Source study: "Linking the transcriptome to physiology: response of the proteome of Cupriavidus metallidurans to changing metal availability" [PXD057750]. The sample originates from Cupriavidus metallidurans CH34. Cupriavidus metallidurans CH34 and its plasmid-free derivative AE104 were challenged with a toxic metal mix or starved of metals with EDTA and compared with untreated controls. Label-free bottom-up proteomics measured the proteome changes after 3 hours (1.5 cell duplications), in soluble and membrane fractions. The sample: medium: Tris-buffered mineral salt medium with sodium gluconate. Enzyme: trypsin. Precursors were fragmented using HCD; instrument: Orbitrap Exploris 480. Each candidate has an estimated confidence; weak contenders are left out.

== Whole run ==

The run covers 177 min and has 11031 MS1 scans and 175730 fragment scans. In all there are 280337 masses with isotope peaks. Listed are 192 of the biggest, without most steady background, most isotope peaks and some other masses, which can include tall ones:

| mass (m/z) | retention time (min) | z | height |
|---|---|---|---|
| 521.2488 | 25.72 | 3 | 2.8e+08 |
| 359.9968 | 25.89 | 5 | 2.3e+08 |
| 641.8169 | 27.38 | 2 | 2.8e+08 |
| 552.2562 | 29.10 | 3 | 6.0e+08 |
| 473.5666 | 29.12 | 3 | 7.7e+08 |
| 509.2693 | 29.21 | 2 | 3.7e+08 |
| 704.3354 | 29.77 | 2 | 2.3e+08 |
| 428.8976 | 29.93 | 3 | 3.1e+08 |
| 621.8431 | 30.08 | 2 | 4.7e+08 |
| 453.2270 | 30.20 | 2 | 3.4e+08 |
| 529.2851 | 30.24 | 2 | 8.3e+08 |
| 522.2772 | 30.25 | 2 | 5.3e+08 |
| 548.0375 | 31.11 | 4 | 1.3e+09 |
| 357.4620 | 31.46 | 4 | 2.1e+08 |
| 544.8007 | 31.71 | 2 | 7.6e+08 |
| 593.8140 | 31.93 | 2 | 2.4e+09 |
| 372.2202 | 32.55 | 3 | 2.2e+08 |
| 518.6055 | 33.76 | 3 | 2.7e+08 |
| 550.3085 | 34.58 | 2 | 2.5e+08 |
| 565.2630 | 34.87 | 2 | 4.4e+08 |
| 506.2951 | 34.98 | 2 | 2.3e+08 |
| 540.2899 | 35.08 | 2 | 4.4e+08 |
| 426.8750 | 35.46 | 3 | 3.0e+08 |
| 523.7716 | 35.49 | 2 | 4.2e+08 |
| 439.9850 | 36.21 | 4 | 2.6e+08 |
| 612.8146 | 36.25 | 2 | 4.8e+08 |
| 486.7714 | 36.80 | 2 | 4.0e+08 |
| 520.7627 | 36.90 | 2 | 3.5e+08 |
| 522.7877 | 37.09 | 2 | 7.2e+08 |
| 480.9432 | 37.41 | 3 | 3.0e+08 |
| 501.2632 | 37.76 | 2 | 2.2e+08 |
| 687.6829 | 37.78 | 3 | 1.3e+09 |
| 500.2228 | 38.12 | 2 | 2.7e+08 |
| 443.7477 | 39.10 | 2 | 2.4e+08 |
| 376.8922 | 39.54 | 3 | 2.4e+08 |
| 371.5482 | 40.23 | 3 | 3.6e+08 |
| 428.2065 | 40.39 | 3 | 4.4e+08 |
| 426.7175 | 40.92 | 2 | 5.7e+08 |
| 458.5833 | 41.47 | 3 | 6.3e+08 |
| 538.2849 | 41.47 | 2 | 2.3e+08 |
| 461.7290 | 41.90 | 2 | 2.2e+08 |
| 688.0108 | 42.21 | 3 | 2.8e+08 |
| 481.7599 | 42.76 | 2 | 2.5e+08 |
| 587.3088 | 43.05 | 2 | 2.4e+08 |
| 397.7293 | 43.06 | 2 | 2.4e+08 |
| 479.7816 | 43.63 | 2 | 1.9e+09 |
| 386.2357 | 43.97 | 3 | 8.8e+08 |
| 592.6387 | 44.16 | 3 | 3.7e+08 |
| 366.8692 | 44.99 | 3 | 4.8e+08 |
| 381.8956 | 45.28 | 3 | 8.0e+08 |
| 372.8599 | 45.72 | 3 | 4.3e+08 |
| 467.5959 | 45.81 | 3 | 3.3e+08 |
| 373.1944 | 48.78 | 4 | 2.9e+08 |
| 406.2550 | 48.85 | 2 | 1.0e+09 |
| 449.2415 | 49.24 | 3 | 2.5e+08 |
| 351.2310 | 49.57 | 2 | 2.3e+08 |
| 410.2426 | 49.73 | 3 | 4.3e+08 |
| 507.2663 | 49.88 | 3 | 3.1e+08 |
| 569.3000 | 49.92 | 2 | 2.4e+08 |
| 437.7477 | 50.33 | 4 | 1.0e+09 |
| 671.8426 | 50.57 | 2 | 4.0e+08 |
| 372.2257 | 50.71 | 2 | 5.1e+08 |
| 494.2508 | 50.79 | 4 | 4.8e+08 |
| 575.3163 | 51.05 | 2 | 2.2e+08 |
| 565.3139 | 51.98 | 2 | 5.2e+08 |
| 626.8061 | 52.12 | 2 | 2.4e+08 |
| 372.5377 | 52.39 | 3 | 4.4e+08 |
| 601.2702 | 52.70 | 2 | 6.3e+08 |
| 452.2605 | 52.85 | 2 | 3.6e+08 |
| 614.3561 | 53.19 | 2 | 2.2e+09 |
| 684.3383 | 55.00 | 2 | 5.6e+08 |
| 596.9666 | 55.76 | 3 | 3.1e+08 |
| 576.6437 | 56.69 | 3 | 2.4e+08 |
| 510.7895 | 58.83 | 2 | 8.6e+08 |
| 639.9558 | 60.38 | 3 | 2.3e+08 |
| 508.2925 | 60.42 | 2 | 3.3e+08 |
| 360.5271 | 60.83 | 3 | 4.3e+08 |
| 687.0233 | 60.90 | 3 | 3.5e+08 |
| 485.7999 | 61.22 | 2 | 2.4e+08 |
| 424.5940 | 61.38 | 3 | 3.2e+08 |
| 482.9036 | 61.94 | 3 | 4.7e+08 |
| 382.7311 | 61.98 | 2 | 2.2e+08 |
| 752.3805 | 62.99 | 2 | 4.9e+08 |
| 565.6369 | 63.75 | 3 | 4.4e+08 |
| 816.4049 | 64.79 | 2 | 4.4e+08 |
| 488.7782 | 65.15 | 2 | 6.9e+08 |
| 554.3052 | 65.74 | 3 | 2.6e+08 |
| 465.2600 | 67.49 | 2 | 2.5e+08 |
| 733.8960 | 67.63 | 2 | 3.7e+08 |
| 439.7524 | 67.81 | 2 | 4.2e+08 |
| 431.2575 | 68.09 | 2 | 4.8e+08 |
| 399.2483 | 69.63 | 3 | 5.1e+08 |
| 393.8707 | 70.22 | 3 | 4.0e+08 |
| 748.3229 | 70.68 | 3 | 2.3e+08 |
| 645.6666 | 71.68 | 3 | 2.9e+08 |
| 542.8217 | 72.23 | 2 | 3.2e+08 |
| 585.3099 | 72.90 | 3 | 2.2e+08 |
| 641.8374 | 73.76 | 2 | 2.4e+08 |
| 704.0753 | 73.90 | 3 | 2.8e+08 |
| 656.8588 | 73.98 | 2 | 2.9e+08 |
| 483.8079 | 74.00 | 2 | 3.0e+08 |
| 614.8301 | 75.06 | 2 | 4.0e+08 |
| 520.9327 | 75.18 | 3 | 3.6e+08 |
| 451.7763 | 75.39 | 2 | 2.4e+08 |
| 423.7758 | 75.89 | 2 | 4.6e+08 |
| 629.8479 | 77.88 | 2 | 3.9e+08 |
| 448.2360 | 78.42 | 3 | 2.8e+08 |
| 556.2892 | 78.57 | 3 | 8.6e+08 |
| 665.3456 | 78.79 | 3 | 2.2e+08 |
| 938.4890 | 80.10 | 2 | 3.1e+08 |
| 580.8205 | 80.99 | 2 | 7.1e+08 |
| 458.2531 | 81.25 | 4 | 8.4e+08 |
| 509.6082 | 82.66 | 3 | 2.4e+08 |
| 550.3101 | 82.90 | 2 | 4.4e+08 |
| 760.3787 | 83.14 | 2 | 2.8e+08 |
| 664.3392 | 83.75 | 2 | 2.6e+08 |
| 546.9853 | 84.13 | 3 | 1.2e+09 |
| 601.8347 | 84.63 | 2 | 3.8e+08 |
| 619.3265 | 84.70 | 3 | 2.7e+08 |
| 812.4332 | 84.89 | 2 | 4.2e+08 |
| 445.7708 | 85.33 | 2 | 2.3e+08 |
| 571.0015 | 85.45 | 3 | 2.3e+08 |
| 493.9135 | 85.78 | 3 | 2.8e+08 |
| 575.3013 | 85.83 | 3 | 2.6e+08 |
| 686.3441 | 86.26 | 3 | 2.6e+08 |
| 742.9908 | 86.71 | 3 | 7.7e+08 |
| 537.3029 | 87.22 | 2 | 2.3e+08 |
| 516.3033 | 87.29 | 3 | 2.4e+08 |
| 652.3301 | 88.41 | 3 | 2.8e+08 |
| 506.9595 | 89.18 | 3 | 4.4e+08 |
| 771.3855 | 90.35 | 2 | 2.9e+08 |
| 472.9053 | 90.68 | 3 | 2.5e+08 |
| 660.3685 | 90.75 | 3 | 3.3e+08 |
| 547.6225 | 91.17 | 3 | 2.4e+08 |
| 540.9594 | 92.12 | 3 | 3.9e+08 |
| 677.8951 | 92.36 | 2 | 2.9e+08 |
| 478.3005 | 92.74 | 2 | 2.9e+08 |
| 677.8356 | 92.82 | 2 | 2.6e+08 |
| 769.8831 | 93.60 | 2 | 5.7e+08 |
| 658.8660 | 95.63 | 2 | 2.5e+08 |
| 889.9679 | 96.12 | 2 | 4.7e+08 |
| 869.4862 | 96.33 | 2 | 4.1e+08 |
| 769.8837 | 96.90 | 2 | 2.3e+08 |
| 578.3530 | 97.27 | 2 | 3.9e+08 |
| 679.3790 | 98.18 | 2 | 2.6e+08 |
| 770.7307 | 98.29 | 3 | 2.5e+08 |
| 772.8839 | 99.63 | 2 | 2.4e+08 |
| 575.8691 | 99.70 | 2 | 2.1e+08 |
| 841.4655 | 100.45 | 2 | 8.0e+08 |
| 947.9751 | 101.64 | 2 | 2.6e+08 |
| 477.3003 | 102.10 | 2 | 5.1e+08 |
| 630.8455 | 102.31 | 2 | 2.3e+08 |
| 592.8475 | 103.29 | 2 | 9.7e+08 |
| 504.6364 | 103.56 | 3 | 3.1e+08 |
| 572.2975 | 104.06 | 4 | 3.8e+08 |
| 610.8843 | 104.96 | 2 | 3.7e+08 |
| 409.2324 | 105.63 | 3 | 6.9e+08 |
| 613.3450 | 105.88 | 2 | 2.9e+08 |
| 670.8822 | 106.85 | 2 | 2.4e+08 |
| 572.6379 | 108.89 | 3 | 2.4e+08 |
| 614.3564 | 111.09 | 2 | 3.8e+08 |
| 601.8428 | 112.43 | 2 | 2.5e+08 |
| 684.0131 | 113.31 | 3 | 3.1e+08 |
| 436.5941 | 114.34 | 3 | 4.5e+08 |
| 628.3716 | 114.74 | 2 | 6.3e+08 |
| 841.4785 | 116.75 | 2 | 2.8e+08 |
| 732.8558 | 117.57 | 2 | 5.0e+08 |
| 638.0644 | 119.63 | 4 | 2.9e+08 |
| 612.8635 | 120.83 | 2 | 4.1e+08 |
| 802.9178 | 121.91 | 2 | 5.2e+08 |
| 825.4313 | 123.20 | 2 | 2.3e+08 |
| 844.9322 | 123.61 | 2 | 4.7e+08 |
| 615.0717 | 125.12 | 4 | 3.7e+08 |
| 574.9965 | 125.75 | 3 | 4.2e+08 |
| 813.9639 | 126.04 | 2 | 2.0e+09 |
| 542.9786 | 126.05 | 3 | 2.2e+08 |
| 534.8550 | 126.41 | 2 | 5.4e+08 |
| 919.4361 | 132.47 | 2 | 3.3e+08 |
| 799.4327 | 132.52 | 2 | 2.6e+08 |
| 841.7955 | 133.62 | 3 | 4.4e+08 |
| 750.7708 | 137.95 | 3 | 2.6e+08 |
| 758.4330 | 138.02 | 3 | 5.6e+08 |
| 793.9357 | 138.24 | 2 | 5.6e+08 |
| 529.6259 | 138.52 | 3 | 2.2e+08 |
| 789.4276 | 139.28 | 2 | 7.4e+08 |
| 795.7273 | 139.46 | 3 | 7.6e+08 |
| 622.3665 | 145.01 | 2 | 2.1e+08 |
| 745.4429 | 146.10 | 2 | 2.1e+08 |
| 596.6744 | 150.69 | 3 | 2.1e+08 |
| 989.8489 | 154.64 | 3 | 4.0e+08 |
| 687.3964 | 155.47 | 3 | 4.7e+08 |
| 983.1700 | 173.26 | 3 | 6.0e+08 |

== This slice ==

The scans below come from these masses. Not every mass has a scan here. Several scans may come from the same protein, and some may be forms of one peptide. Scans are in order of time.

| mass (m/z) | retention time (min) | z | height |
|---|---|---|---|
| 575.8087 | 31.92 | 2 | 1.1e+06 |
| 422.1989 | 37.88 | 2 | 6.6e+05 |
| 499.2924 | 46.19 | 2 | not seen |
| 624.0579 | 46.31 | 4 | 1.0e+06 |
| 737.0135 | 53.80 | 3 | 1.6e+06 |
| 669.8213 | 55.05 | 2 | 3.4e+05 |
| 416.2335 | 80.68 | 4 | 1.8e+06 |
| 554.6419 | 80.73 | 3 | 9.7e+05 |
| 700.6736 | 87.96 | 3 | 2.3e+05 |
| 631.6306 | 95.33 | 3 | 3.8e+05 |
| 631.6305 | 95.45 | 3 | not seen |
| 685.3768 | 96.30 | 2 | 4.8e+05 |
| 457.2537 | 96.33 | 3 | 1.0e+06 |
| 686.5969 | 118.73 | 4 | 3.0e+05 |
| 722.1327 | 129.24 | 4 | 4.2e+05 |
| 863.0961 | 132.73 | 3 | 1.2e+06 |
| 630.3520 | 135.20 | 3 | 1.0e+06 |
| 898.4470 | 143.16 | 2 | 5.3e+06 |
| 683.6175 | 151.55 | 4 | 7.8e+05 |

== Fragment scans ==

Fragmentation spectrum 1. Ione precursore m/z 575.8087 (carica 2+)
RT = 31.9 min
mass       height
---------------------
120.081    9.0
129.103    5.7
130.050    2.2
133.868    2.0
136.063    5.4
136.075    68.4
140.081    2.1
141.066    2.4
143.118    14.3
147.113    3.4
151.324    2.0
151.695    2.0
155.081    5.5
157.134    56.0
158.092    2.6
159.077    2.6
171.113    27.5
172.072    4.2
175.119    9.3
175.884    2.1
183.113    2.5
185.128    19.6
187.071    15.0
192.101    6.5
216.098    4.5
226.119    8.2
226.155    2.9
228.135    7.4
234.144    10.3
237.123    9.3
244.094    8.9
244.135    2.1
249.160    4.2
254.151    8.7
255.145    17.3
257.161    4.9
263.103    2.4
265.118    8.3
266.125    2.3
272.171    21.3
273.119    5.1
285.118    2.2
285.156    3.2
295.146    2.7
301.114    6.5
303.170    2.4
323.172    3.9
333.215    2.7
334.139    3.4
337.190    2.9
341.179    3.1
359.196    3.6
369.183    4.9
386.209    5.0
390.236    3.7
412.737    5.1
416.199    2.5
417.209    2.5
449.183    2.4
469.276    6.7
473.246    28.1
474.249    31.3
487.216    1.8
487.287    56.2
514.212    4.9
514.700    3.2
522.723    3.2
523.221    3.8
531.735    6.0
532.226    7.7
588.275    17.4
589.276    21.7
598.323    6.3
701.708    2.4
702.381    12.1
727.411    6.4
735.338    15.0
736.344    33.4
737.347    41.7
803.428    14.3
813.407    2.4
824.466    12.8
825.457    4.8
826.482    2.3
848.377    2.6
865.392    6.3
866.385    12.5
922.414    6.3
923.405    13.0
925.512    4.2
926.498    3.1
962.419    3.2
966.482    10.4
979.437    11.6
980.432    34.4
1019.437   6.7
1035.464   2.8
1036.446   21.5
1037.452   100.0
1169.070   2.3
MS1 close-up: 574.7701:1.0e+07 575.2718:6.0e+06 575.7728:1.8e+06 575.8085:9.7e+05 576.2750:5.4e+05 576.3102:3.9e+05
Rank 1: ALYTSQPGVSK
Posterior probability: 0.99
Competing matches: n/a
Source protein: DNA-binding protein transcriptional dual regulator, O-acetyl-L-serine-binding protein (cysB, Q1LJI5)
What each peak is: 136.075 imm. Y; 487.287 y5+; 157.134 a2+; 185.128 b2+; 803.428 y8+; 702.381 y7+; 966.482 y9+; 234.144 y2+; 254.151 int PGV; 469.276 y5-H2O+; 598.323 y6-NH3+; 129.103 y1-H2O+; 390.236 y4+; 147.113 y1+; 333.215 y3+

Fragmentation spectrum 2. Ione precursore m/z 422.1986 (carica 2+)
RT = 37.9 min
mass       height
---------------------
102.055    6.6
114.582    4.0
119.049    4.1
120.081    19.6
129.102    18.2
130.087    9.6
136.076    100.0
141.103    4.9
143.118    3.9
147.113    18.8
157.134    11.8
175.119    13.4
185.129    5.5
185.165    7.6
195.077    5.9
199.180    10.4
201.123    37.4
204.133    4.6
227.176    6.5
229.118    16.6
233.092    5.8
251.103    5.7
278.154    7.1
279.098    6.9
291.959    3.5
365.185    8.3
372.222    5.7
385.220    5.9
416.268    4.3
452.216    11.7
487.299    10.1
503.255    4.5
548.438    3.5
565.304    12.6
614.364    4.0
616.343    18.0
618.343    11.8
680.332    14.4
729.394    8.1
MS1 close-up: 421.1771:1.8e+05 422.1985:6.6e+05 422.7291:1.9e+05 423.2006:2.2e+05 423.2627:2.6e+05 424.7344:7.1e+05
Rank 1: YDLSSMK
Posterior probability: 0.99
Competing matches: n/a
Source protein: Acyl-CoA ligase putative o-succinylbenzoate-CoA ligase (Rmet_5158, Q1LCV9)
What each peak is: 136.076 imm. Y; 201.123 int LS; 147.113 y1+; 129.102 y1-H2O+; 229.118 int DL; 680.332 y6+; 565.304 y5+; 452.216 y4+; 130.087 y1-NH3+; 365.185 y3+; 278.154 y2+; 279.098 b2+; 251.103 a2+

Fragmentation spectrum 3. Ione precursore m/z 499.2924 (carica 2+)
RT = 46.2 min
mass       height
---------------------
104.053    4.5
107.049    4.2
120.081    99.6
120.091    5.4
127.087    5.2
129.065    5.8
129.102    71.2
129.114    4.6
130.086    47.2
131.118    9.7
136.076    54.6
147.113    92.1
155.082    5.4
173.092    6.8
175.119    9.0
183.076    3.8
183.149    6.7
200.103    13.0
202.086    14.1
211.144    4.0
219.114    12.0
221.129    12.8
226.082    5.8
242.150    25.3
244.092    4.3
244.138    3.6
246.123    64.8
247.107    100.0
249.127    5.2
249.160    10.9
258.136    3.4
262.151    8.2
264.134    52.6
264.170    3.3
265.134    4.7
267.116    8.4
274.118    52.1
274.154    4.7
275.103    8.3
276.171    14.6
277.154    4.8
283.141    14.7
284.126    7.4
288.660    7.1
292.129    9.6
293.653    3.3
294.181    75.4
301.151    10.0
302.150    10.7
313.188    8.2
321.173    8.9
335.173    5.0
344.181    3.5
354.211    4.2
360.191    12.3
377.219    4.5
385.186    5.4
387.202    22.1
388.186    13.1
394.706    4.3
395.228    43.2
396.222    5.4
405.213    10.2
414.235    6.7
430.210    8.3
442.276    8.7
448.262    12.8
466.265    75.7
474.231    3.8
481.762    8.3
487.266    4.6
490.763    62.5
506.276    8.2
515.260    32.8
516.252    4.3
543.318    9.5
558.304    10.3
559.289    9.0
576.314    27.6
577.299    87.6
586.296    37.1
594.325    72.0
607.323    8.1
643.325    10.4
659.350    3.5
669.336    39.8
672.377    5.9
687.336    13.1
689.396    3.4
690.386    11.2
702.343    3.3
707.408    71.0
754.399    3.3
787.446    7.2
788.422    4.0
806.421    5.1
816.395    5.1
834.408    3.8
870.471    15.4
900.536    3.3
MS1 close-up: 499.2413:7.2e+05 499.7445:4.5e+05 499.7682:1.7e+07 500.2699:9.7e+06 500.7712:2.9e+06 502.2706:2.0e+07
Rank 1: none found
Several fragments fit a peptide of similar m/z: QYIQATFK, 2+, precursor 499.77. Ions: 147.113 y1+; 292.129 b2+; 294.181 y2+; 395.228 y3+; 405.213 b3+; 466.265 y4+; 594.325 y5+; 707.408 y6+; 870.471 y7+

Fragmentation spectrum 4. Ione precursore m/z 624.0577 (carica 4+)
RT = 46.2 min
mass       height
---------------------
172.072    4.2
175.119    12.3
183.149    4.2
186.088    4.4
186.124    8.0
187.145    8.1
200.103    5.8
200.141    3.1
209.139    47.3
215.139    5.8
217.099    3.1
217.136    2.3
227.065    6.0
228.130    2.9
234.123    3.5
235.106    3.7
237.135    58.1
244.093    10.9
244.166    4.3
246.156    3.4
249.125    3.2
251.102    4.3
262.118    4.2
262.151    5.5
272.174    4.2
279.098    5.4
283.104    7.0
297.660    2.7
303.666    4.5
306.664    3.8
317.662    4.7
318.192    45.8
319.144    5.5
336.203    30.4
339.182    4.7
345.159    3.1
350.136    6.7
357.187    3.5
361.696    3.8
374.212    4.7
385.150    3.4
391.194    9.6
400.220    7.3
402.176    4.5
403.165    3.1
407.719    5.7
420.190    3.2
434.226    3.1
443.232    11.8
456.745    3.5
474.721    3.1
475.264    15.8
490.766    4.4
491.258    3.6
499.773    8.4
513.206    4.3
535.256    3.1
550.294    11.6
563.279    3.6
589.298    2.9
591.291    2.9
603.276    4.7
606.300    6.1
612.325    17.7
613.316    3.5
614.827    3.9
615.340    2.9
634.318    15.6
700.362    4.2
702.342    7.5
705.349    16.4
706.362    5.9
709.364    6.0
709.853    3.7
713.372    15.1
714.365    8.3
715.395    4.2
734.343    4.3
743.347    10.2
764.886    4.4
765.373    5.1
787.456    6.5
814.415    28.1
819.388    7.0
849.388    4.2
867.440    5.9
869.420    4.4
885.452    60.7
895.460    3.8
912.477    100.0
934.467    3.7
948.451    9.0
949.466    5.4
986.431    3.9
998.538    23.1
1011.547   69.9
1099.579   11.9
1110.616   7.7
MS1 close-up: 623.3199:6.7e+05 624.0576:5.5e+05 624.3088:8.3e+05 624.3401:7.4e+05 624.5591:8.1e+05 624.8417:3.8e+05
Rank 1: VGKDYAAQDQGNFTIATTHTQAR
Posterior probability: 0.99
Competing matches: n/a
Source protein: DNA-binding protein transcriptional dual regulator, O-acetyl-L-serine-binding protein (cysB, Q1LJI5)
What each peak is: 885.452 y8+; 814.415 y7+; 998.538 y9+; 612.325 y5+; 705.349 b7+; 475.264 y4+; 634.318 b6+; 713.372 y6+; 175.119 y1+; 1099.579 y10+; 443.232 y8++; 550.294 y10++; 948.451 b9+; 499.773 y9++; 400.220 b4+; 350.136 int DYA; 709.364 y13++; 867.440 y8-H2O+; 407.719 y7++; 317.662 b6++; 374.212 y3+; 764.886 y14-NH3++; 490.766 y9-H2O++; 700.362 y13-H2O++; 614.827 y11-H2O++; 306.664 y5++; 491.258 y9-NH3++; 563.279 b5+; 357.187 y6++; 246.156 y2+; 420.190 int GNFT; 434.226 y8-H2O++; 474.721 b9++; 297.660 y5-H2O++

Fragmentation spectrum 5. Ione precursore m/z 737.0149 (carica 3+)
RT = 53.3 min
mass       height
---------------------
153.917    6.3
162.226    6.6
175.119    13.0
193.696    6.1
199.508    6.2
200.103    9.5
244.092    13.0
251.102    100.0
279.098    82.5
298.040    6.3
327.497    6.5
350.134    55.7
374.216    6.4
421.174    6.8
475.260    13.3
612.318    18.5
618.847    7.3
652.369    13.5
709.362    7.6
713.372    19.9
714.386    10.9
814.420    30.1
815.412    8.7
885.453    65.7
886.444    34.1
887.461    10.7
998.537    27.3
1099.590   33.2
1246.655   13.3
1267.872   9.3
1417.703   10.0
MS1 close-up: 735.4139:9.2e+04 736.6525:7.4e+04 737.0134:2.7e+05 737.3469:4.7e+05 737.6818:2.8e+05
Against scan 4, this peptide measures about 284.18 Da lighter. Recurring here: that scan's y4+, y5+, y6+, y7+, y8+, y9+, y10+ and y13++. Moved by the same mass: that scan's b5+ to 279.098 (b2+ here), b6+ to 350.134 (b3+ here), b7+ to 421.174 (b4+ here).
Rank 1: DYAAQDQGNFTIATTHTQAR
Posterior probability: 0.99
Competing matches: n/a
Source protein: DNA-binding protein transcriptional dual regulator, O-acetyl-L-serine-binding protein (cysB, Q1LJI5)
What each peak is: 251.102 a2+; 279.098 b2+; 885.453 y8+; 350.134 b3+; 1099.590 y10+; 814.420 y7+; 998.537 y9+; 713.372 y6+; 612.318 y5+; 475.260 y4+; 1246.655 y11+; 244.092 int QD; 175.119 y1+; 1417.703 y13+; 200.103 int AQ; 709.362 y13++; 421.174 b4+; 374.216 y3+

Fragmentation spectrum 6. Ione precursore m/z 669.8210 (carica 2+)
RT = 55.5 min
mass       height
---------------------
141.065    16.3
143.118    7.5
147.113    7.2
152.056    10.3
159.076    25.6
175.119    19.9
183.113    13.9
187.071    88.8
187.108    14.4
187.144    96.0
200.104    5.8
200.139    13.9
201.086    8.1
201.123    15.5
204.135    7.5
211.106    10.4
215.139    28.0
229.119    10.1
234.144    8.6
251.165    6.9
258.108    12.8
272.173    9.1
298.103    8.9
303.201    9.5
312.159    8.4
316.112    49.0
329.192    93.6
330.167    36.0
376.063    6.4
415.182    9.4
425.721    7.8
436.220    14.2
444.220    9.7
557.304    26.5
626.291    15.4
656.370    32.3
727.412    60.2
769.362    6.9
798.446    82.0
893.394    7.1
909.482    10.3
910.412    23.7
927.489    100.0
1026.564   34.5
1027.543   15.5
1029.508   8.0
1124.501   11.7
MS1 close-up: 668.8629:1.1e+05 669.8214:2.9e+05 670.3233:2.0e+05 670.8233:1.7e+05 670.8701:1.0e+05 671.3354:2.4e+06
Rank 1: TLDVGGTC[Carbamidomethyl]VAMSK
Posterior probability: 0.80
Competing matches: n/a
Source protein: Acyl-CoA ligase putative o-succinylbenzoate-CoA ligase (Rmet_5158, Q1LCV9), if the peptide is right
What each peak is: 187.144 a2+; 330.167 b3+; 215.139 b2+; 910.412 y9+; 436.220 y4+; 1124.501 y11+; 234.144 y2+; 312.159 b3-H2O+; 147.113 y1+; 893.394 y9-NH3+

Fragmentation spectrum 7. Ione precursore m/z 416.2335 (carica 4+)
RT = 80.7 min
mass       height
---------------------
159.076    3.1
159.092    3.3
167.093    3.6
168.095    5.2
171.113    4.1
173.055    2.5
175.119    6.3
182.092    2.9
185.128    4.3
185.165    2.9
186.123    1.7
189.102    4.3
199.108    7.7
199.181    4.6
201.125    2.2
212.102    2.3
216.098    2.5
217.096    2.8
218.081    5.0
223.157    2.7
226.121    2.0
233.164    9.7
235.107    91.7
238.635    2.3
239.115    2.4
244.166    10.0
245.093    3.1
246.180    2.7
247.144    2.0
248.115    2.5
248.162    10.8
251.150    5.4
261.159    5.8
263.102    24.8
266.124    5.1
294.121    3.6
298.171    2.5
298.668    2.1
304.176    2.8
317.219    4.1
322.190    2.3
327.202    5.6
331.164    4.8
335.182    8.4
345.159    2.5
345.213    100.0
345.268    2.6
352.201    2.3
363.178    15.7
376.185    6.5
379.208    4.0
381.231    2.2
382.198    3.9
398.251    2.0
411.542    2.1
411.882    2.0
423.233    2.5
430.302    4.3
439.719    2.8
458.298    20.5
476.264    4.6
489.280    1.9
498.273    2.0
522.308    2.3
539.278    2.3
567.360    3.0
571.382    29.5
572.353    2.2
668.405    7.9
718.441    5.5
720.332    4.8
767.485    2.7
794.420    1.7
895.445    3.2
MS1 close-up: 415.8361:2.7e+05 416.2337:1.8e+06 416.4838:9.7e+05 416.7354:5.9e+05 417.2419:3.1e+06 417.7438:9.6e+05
Rank 1: PAGHLFGTNVTHLAVK
Posterior probability: 0.90
Competing matches: n/a
Source protein: DNA-binding protein transcriptional dual regulator, O-acetyl-L-serine-binding protein (cysB, Q1LJI5)
What each peak is: 363.178 b4+; 335.182 a4+; 668.405 y6+; 476.264 b5+; 430.302 y4+; 317.219 y3+; 382.198 b8-H2O++; 895.445 b9+; 567.360 y5+; 182.092 b4++; 439.719 b9-NH3++; 767.485 y7+; 246.180 y2+; 539.278 b11-H2O++; 238.635 b5++; 411.542 b12+++; 226.121 b3+

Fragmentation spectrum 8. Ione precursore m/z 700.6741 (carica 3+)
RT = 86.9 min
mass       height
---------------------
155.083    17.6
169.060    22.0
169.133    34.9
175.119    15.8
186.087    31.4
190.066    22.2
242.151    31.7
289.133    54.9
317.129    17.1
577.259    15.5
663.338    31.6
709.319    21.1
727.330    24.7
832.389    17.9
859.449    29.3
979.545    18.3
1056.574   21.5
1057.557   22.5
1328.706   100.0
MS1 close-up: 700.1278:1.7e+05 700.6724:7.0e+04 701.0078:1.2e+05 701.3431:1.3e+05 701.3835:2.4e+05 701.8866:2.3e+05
Rank 1: unidentified

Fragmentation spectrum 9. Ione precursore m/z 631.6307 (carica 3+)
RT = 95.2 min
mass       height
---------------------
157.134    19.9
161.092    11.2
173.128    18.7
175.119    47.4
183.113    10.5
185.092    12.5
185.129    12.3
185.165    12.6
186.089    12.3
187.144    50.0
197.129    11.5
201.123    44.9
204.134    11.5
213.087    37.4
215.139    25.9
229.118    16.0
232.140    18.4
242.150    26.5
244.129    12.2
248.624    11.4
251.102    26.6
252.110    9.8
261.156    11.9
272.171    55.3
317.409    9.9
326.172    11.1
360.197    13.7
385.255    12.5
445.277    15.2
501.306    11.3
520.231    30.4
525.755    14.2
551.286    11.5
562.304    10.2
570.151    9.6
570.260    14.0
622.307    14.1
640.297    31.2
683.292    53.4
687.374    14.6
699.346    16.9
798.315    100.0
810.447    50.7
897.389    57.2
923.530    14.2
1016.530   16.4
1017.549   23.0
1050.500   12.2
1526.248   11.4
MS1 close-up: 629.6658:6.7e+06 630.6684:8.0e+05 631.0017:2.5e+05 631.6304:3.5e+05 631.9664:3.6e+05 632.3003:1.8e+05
Rank 1: AATPDLAQDIVDYC[Carbamidomethyl]QGR
Posterior probability: 0.99
Competing matches: n/a
Source protein: Acyl-CoA ligase putative o-succinylbenzoate-CoA ligase (Rmet_5158, Q1LCV9)
What each peak is: 798.315 y6+; 897.389 y7+; 683.292 y5+; 175.119 y1+; 640.297 int PDLAQD; 520.231 y4+; 232.140 y2+; 360.197 y3+; 244.129 b3+; 551.286 b6-H2O+; 326.172 int PDL

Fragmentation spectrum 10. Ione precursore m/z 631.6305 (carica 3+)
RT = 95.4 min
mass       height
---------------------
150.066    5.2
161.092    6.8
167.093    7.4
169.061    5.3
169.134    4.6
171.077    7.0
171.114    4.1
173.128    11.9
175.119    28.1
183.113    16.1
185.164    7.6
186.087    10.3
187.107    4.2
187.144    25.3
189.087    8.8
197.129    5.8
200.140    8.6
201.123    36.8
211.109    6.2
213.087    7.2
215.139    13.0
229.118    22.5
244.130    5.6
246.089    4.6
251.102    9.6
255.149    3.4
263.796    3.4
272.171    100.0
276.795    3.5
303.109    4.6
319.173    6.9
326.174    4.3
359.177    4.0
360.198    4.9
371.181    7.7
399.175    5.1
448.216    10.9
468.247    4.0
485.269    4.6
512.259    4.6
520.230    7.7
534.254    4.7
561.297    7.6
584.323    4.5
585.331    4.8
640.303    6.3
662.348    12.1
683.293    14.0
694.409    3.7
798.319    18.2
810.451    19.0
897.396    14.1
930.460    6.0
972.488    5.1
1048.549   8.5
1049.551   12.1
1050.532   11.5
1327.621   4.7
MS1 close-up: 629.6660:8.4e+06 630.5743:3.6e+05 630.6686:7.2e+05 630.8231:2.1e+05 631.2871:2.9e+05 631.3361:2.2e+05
Same precursor as scan 9 and at about the same time. Shared peaks include scan 9's b3+, y1+, y3+, y4+, y5+, y6+ and y7+.
Rank 1: AATPDLAQDIVDYC[Carbamidomethyl]QGR
Posterior probability: 0.90
Competing matches: n/a
Source protein: Acyl-CoA ligase putative o-succinylbenzoate-CoA ligase (Rmet_5158, Q1LCV9)
What each peak is: 175.119 y1+; 798.319 y6+; 897.396 y7+; 683.293 y5+; 520.230 y4+; 244.130 b3+; 360.198 y3+

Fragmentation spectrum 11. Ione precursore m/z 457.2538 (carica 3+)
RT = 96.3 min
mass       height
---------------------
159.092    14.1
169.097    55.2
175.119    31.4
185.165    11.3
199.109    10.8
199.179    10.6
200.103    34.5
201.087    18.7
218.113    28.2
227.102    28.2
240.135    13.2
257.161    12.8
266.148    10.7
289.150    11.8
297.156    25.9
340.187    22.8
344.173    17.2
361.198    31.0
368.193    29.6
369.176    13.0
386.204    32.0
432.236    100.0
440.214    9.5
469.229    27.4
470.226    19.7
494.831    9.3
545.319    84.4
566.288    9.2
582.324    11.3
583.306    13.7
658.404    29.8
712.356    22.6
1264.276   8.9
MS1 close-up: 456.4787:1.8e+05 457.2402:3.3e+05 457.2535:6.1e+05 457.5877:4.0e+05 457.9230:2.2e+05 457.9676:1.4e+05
Rank 1: DKPELEIIAWR
Posterior probability: 0.99
Competing matches: n/a
Source protein: Acyl-CoA ligase putative o-succinylbenzoate-CoA ligase (Rmet_5158, Q1LCV9)
What each peak is: 432.236 y3+; 545.319 y4+; 175.119 y1+; 361.198 y2+; 658.404 y5+; 227.102 b2-NH3+; 469.229 int PELE; 340.187 int PEL; 712.356 b6+; 470.226 b4+; 344.173 y2-NH3+; 159.092 imm. W; 583.306 b5+; 566.288 b5-NH3+

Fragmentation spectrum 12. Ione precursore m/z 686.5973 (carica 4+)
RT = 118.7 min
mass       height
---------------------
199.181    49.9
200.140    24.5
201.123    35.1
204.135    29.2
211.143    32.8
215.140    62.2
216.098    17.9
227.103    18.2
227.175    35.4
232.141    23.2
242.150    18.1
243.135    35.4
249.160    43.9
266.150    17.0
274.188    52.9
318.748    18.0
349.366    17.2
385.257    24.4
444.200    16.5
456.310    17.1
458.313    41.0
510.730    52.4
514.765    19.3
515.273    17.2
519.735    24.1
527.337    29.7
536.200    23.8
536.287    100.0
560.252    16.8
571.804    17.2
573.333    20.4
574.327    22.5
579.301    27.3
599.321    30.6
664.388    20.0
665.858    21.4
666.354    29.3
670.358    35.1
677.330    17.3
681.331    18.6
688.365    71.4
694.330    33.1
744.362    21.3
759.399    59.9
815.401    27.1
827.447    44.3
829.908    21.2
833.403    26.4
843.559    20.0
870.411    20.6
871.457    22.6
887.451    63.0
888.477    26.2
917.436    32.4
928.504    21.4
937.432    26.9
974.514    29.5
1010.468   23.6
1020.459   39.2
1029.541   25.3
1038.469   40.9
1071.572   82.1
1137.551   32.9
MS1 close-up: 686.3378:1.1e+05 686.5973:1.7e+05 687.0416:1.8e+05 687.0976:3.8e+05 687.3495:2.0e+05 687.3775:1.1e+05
Rank 1: RAFGFDENTVYLSTAPFYHAAPLR
Posterior probability: 0.99
Competing matches: n/a
Source protein: Acyl-CoA ligase putative o-succinylbenzoate-CoA ligase (Rmet_5158, Q1LCV9)
What each peak is: 536.287 y9++; 1071.572 y9+; 510.730 b9-H2O++; 827.447 y7+; 1038.469 b9+; 1020.459 b9-H2O+; 694.330 b6+; 1137.551 b10+; 527.337 y5+; 974.514 y8+; 666.354 y12++ 13C; 579.301 b5+; 937.432 b8+; 385.257 y3+; 519.735 b9++; 1010.468 a9+; 665.858 y12++; 664.388 y6+; 571.804 y10++

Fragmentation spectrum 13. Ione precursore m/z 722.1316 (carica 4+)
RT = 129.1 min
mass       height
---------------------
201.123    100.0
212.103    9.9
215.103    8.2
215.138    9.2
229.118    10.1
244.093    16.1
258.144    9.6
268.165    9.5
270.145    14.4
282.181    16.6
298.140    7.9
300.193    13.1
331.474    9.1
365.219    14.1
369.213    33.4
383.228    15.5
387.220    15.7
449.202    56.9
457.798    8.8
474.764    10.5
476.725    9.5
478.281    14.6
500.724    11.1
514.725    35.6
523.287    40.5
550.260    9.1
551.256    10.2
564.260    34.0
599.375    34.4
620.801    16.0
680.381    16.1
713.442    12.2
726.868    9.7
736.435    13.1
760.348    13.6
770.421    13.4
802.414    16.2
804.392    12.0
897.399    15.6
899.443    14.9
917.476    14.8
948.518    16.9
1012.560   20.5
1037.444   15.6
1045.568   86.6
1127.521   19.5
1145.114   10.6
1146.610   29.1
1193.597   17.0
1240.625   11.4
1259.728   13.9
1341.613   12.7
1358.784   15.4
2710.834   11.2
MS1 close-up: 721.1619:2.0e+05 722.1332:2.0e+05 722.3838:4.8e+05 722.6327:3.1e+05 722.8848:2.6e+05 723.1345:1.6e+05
Rank 1: SLVSLPGYQWQHMVITPPDHPLLEK
Posterior probability: 0.90
Competing matches: n/a
Source protein: DNA-binding protein transcriptional dual regulator, O-acetyl-L-serine-binding protein (cysB, Q1LJI5)
What each peak is: 201.123 b2+; 1045.568 y9+; 523.287 y9++; 599.375 y5+; 369.213 b4-H2O+; 1146.610 y10+; 1193.597 y20++; 948.518 y8+; 282.181 b3-H2O+; 387.220 b4+; 1358.784 y12+; 300.193 b3+; 736.435 y6+; 1240.625 b22-NH3++; 474.764 y8++; 258.144 y2-H2O+; 268.165 int LPG; 215.138 int IT

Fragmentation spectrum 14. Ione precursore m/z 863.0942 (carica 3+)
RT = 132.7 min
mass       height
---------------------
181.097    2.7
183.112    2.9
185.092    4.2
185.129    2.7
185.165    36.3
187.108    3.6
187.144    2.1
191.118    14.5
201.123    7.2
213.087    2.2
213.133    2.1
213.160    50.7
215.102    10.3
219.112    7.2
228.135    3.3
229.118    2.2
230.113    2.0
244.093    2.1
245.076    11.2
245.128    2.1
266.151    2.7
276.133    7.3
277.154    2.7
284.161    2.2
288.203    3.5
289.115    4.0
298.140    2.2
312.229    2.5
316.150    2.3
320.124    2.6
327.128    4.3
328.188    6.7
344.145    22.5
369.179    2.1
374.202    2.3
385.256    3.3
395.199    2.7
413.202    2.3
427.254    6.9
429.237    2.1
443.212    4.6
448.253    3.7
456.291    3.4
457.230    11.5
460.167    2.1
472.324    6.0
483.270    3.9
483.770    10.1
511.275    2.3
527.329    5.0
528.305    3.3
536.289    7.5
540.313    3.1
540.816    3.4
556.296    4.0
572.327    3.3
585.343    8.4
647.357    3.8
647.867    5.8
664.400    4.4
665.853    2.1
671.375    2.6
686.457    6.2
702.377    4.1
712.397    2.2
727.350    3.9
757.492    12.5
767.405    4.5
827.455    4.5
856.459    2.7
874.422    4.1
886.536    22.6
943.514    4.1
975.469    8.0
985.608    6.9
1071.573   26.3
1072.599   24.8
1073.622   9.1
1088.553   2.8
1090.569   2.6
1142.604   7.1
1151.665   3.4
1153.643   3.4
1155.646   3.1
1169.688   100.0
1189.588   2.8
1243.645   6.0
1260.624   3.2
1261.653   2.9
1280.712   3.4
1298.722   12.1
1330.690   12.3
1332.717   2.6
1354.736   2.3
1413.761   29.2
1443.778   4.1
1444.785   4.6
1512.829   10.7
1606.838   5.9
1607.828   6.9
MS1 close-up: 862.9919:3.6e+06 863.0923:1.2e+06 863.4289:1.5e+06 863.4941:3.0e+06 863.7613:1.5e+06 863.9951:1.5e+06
Compared with scan 12, the neutral mass is about 156.10 Da lighter. The peaks in common include scan 12's y3+, y5+, y6+, y7+, y9+, y9++ and y12++.
Rank 1: AFGFDENTVYLSTAPFYHAAPLR
Posterior probability: 0.99
Competing matches: n/a
Source protein: Acyl-CoA ligase putative o-succinylbenzoate-CoA ligase (Rmet_5158, Q1LCV9)
What each peak is: 1071.573 y9+; 191.118 a2+; 1330.690 y12+; 536.289 y9++; 276.133 b3+; 219.112 b2+; 1142.604 y10+; 1607.828 y14+ 13C; 1243.645 y11+; 1606.838 y14+; 527.329 y5+; 1444.785 y13+ 13C; 827.455 y7+; 664.400 y6+; 1443.778 y13+; 647.357 y6-NH3+; 288.203 y2+; 456.291 y4+; 385.256 y3+; 665.853 y12++
Probable second peptide in the scan: VLVDEPSVEATIAILR, 2+, precursor 862.99. Ions: 213.160 b2+; 312.229 b3+; 427.254 b4+; 472.324 y4+; 556.296 b5+; 686.457 y6+; 757.492 y7+; 886.536 y8+; 985.608 y9+; 1169.688 y11+; 1298.722 y12+; 1413.761 y13+; 1512.829 y14+

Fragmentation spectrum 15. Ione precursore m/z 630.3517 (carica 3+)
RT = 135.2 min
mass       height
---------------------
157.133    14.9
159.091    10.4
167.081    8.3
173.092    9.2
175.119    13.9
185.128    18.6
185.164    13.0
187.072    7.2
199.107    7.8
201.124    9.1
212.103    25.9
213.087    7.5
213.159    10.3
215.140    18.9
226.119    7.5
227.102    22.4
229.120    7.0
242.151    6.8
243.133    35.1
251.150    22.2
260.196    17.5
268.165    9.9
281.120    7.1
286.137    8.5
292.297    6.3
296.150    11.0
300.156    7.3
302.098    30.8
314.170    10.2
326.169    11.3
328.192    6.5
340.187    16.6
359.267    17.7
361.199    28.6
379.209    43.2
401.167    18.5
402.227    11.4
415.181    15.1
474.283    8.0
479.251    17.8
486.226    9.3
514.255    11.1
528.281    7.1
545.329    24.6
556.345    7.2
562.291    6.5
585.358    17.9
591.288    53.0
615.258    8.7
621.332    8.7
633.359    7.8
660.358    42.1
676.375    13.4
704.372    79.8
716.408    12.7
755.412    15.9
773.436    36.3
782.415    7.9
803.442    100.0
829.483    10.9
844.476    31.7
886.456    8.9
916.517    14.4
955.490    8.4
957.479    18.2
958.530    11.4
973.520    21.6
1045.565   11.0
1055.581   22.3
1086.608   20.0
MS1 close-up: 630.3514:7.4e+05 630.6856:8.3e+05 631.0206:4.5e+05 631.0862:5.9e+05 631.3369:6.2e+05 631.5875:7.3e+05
Rank 1: HLQPDIVLEAIDADVIK
Posterior probability: 0.99
Competing matches: n/a
Source protein: DNA-binding protein transcriptional dual regulator, O-acetyl-L-serine-binding protein (cysB, Q1LJI5)
What each peak is: 803.442 b7+; 704.372 b6+; 591.288 b5+; 379.209 b3+; 660.358 y6+; 773.436 y7+; 243.133 int LE; 844.476 y8+; 302.098 int DAD; 361.199 b3-H2O+; 545.329 y5+; 251.150 b2+; 973.520 y9+; 1086.608 y10+; 215.140 int LE-CO; 185.128 int AI; 401.167 int DADV; 359.267 y3+; 260.196 y2+; 415.181 int IDAD; 157.133 int AI-CO; 916.517 b8+; 676.375 a6+; 185.164 int IV-CO; 402.227 b7++; 326.169 int PDI; 296.150 b5++; 1045.565 b9+; 213.159 int IV; 314.170 int LEA; 201.124 int DI-CO; 286.137 int ADV; 226.119 int QP; 213.087 int PD; 300.156 int AID; 187.072 int DA; 229.120 int DI; 242.151 int LQ

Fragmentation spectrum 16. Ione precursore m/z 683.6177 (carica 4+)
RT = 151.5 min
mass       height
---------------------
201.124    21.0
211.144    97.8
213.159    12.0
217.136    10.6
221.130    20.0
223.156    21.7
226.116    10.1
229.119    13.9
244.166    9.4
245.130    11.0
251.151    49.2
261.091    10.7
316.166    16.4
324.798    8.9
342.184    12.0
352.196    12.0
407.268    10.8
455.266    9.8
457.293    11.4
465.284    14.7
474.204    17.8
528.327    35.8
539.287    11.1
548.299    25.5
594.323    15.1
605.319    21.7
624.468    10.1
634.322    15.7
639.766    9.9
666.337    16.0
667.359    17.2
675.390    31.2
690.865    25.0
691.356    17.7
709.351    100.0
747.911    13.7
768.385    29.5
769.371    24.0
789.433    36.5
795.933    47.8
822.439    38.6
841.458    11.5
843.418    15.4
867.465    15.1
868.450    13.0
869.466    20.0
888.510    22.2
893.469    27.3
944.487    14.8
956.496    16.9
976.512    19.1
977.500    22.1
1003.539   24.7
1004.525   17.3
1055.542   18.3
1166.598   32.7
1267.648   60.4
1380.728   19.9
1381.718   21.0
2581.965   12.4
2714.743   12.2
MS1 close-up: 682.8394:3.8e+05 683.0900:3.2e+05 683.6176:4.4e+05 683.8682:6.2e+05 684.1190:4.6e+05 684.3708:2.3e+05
Rank 1: HLTLEDLATFPLITYDVNFAGRPK
Posterior probability: 0.99
Competing matches: n/a
Source protein: DNA-binding protein transcriptional dual regulator, O-acetyl-L-serine-binding protein (cysB, Q1LJI5)
What each peak is: 709.351 b6+; 211.144 int PL; 1267.648 y11+; 251.151 b2+; 795.933 y14++; 822.439 b7+; 789.433 y7+; 528.327 y5+; 1166.598 y10+; 675.390 y6+; 893.469 b8+; 690.865 y12++; 1003.539 y9+; 888.510 y8+; 223.156 a2+; 201.124 int DL-CO; 869.466 y15++; 1380.728 y12+; 976.512 b9-H2O+; 667.359 b12-H2O++; 634.322 y11++; 594.323 b5+; 465.284 b4+; 229.119 int DL; 352.196 b3+; 457.293 y4+; 245.130 int FP; 244.166 y2+

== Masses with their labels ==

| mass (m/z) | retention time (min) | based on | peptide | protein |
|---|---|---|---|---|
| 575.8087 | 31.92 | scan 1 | ALYTSQPGVSK | cysB |
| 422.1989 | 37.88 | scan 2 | YDLSSMK | Acyl-CoA ligase putative o-succinylbenzoate-CoA ligase (Q1LCV9) |
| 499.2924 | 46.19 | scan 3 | unknown | - |
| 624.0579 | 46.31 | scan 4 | VGKDYAAQDQGNFTIATTHTQAR | cysB |
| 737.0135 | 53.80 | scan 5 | DYAAQDQGNFTIATTHTQAR | cysB |
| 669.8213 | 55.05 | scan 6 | TLDVGGTC[Carbamidomethyl]VAMSK (uncertain) | Acyl-CoA ligase putative o-succinylbenzoate-CoA ligase (Q1LCV9), if the peptide is right |
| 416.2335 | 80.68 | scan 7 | PAGHLFGTNVTHLAVK | cysB |
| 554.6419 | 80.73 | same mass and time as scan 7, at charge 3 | PAGHLFGTNVTHLAVK | cysB |
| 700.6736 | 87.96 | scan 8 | unknown | - |
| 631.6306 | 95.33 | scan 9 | AATPDLAQDIVDYC[Carbamidomethyl]QGR | Acyl-CoA ligase putative o-succinylbenzoate-CoA ligase (Q1LCV9) |
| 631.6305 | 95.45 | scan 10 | AATPDLAQDIVDYC[Carbamidomethyl]QGR | Acyl-CoA ligase putative o-succinylbenzoate-CoA ligase (Q1LCV9) |
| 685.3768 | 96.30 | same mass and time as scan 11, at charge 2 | DKPELEIIAWR | Acyl-CoA ligase putative o-succinylbenzoate-CoA ligase (Q1LCV9) |
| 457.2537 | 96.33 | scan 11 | DKPELEIIAWR | Acyl-CoA ligase putative o-succinylbenzoate-CoA ligase (Q1LCV9) |
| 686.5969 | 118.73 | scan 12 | RAFGFDENTVYLSTAPFYHAAPLR | Acyl-CoA ligase putative o-succinylbenzoate-CoA ligase (Q1LCV9) |
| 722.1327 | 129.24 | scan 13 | SLVSLPGYQWQHMVITPPDHPLLEK | cysB |
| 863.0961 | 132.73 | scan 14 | AFGFDENTVYLSTAPFYHAAPLR | Acyl-CoA ligase putative o-succinylbenzoate-CoA ligase (Q1LCV9) |
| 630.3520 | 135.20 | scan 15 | HLQPDIVLEAIDADVIK | cysB |
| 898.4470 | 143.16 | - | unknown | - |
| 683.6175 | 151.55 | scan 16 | HLTLEDLATFPLITYDVNFAGRPK | cysB |

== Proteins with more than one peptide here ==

- Scans 1, 4, 5, 7, 13, 15 and 16: 7 peptides of DNA-binding protein transcriptional dual regulator, O-acetyl-L-serine-binding protein (cysB, Q1LJI5). These scans cover residues 25-35, 83-105, 157-181, 183-206, 215-231 and 260-275 of its 313 residues.
- Scans 2, 9, 10, 11, 12 and 14: 5 peptides of Acyl-CoA ligase putative o-succinylbenzoate-CoA ligase (Rmet_5158, Q1LCV9). These scans cover residues 188-222, 278-284 and 463-479 of its 527 residues. Scan 6 may belong here too.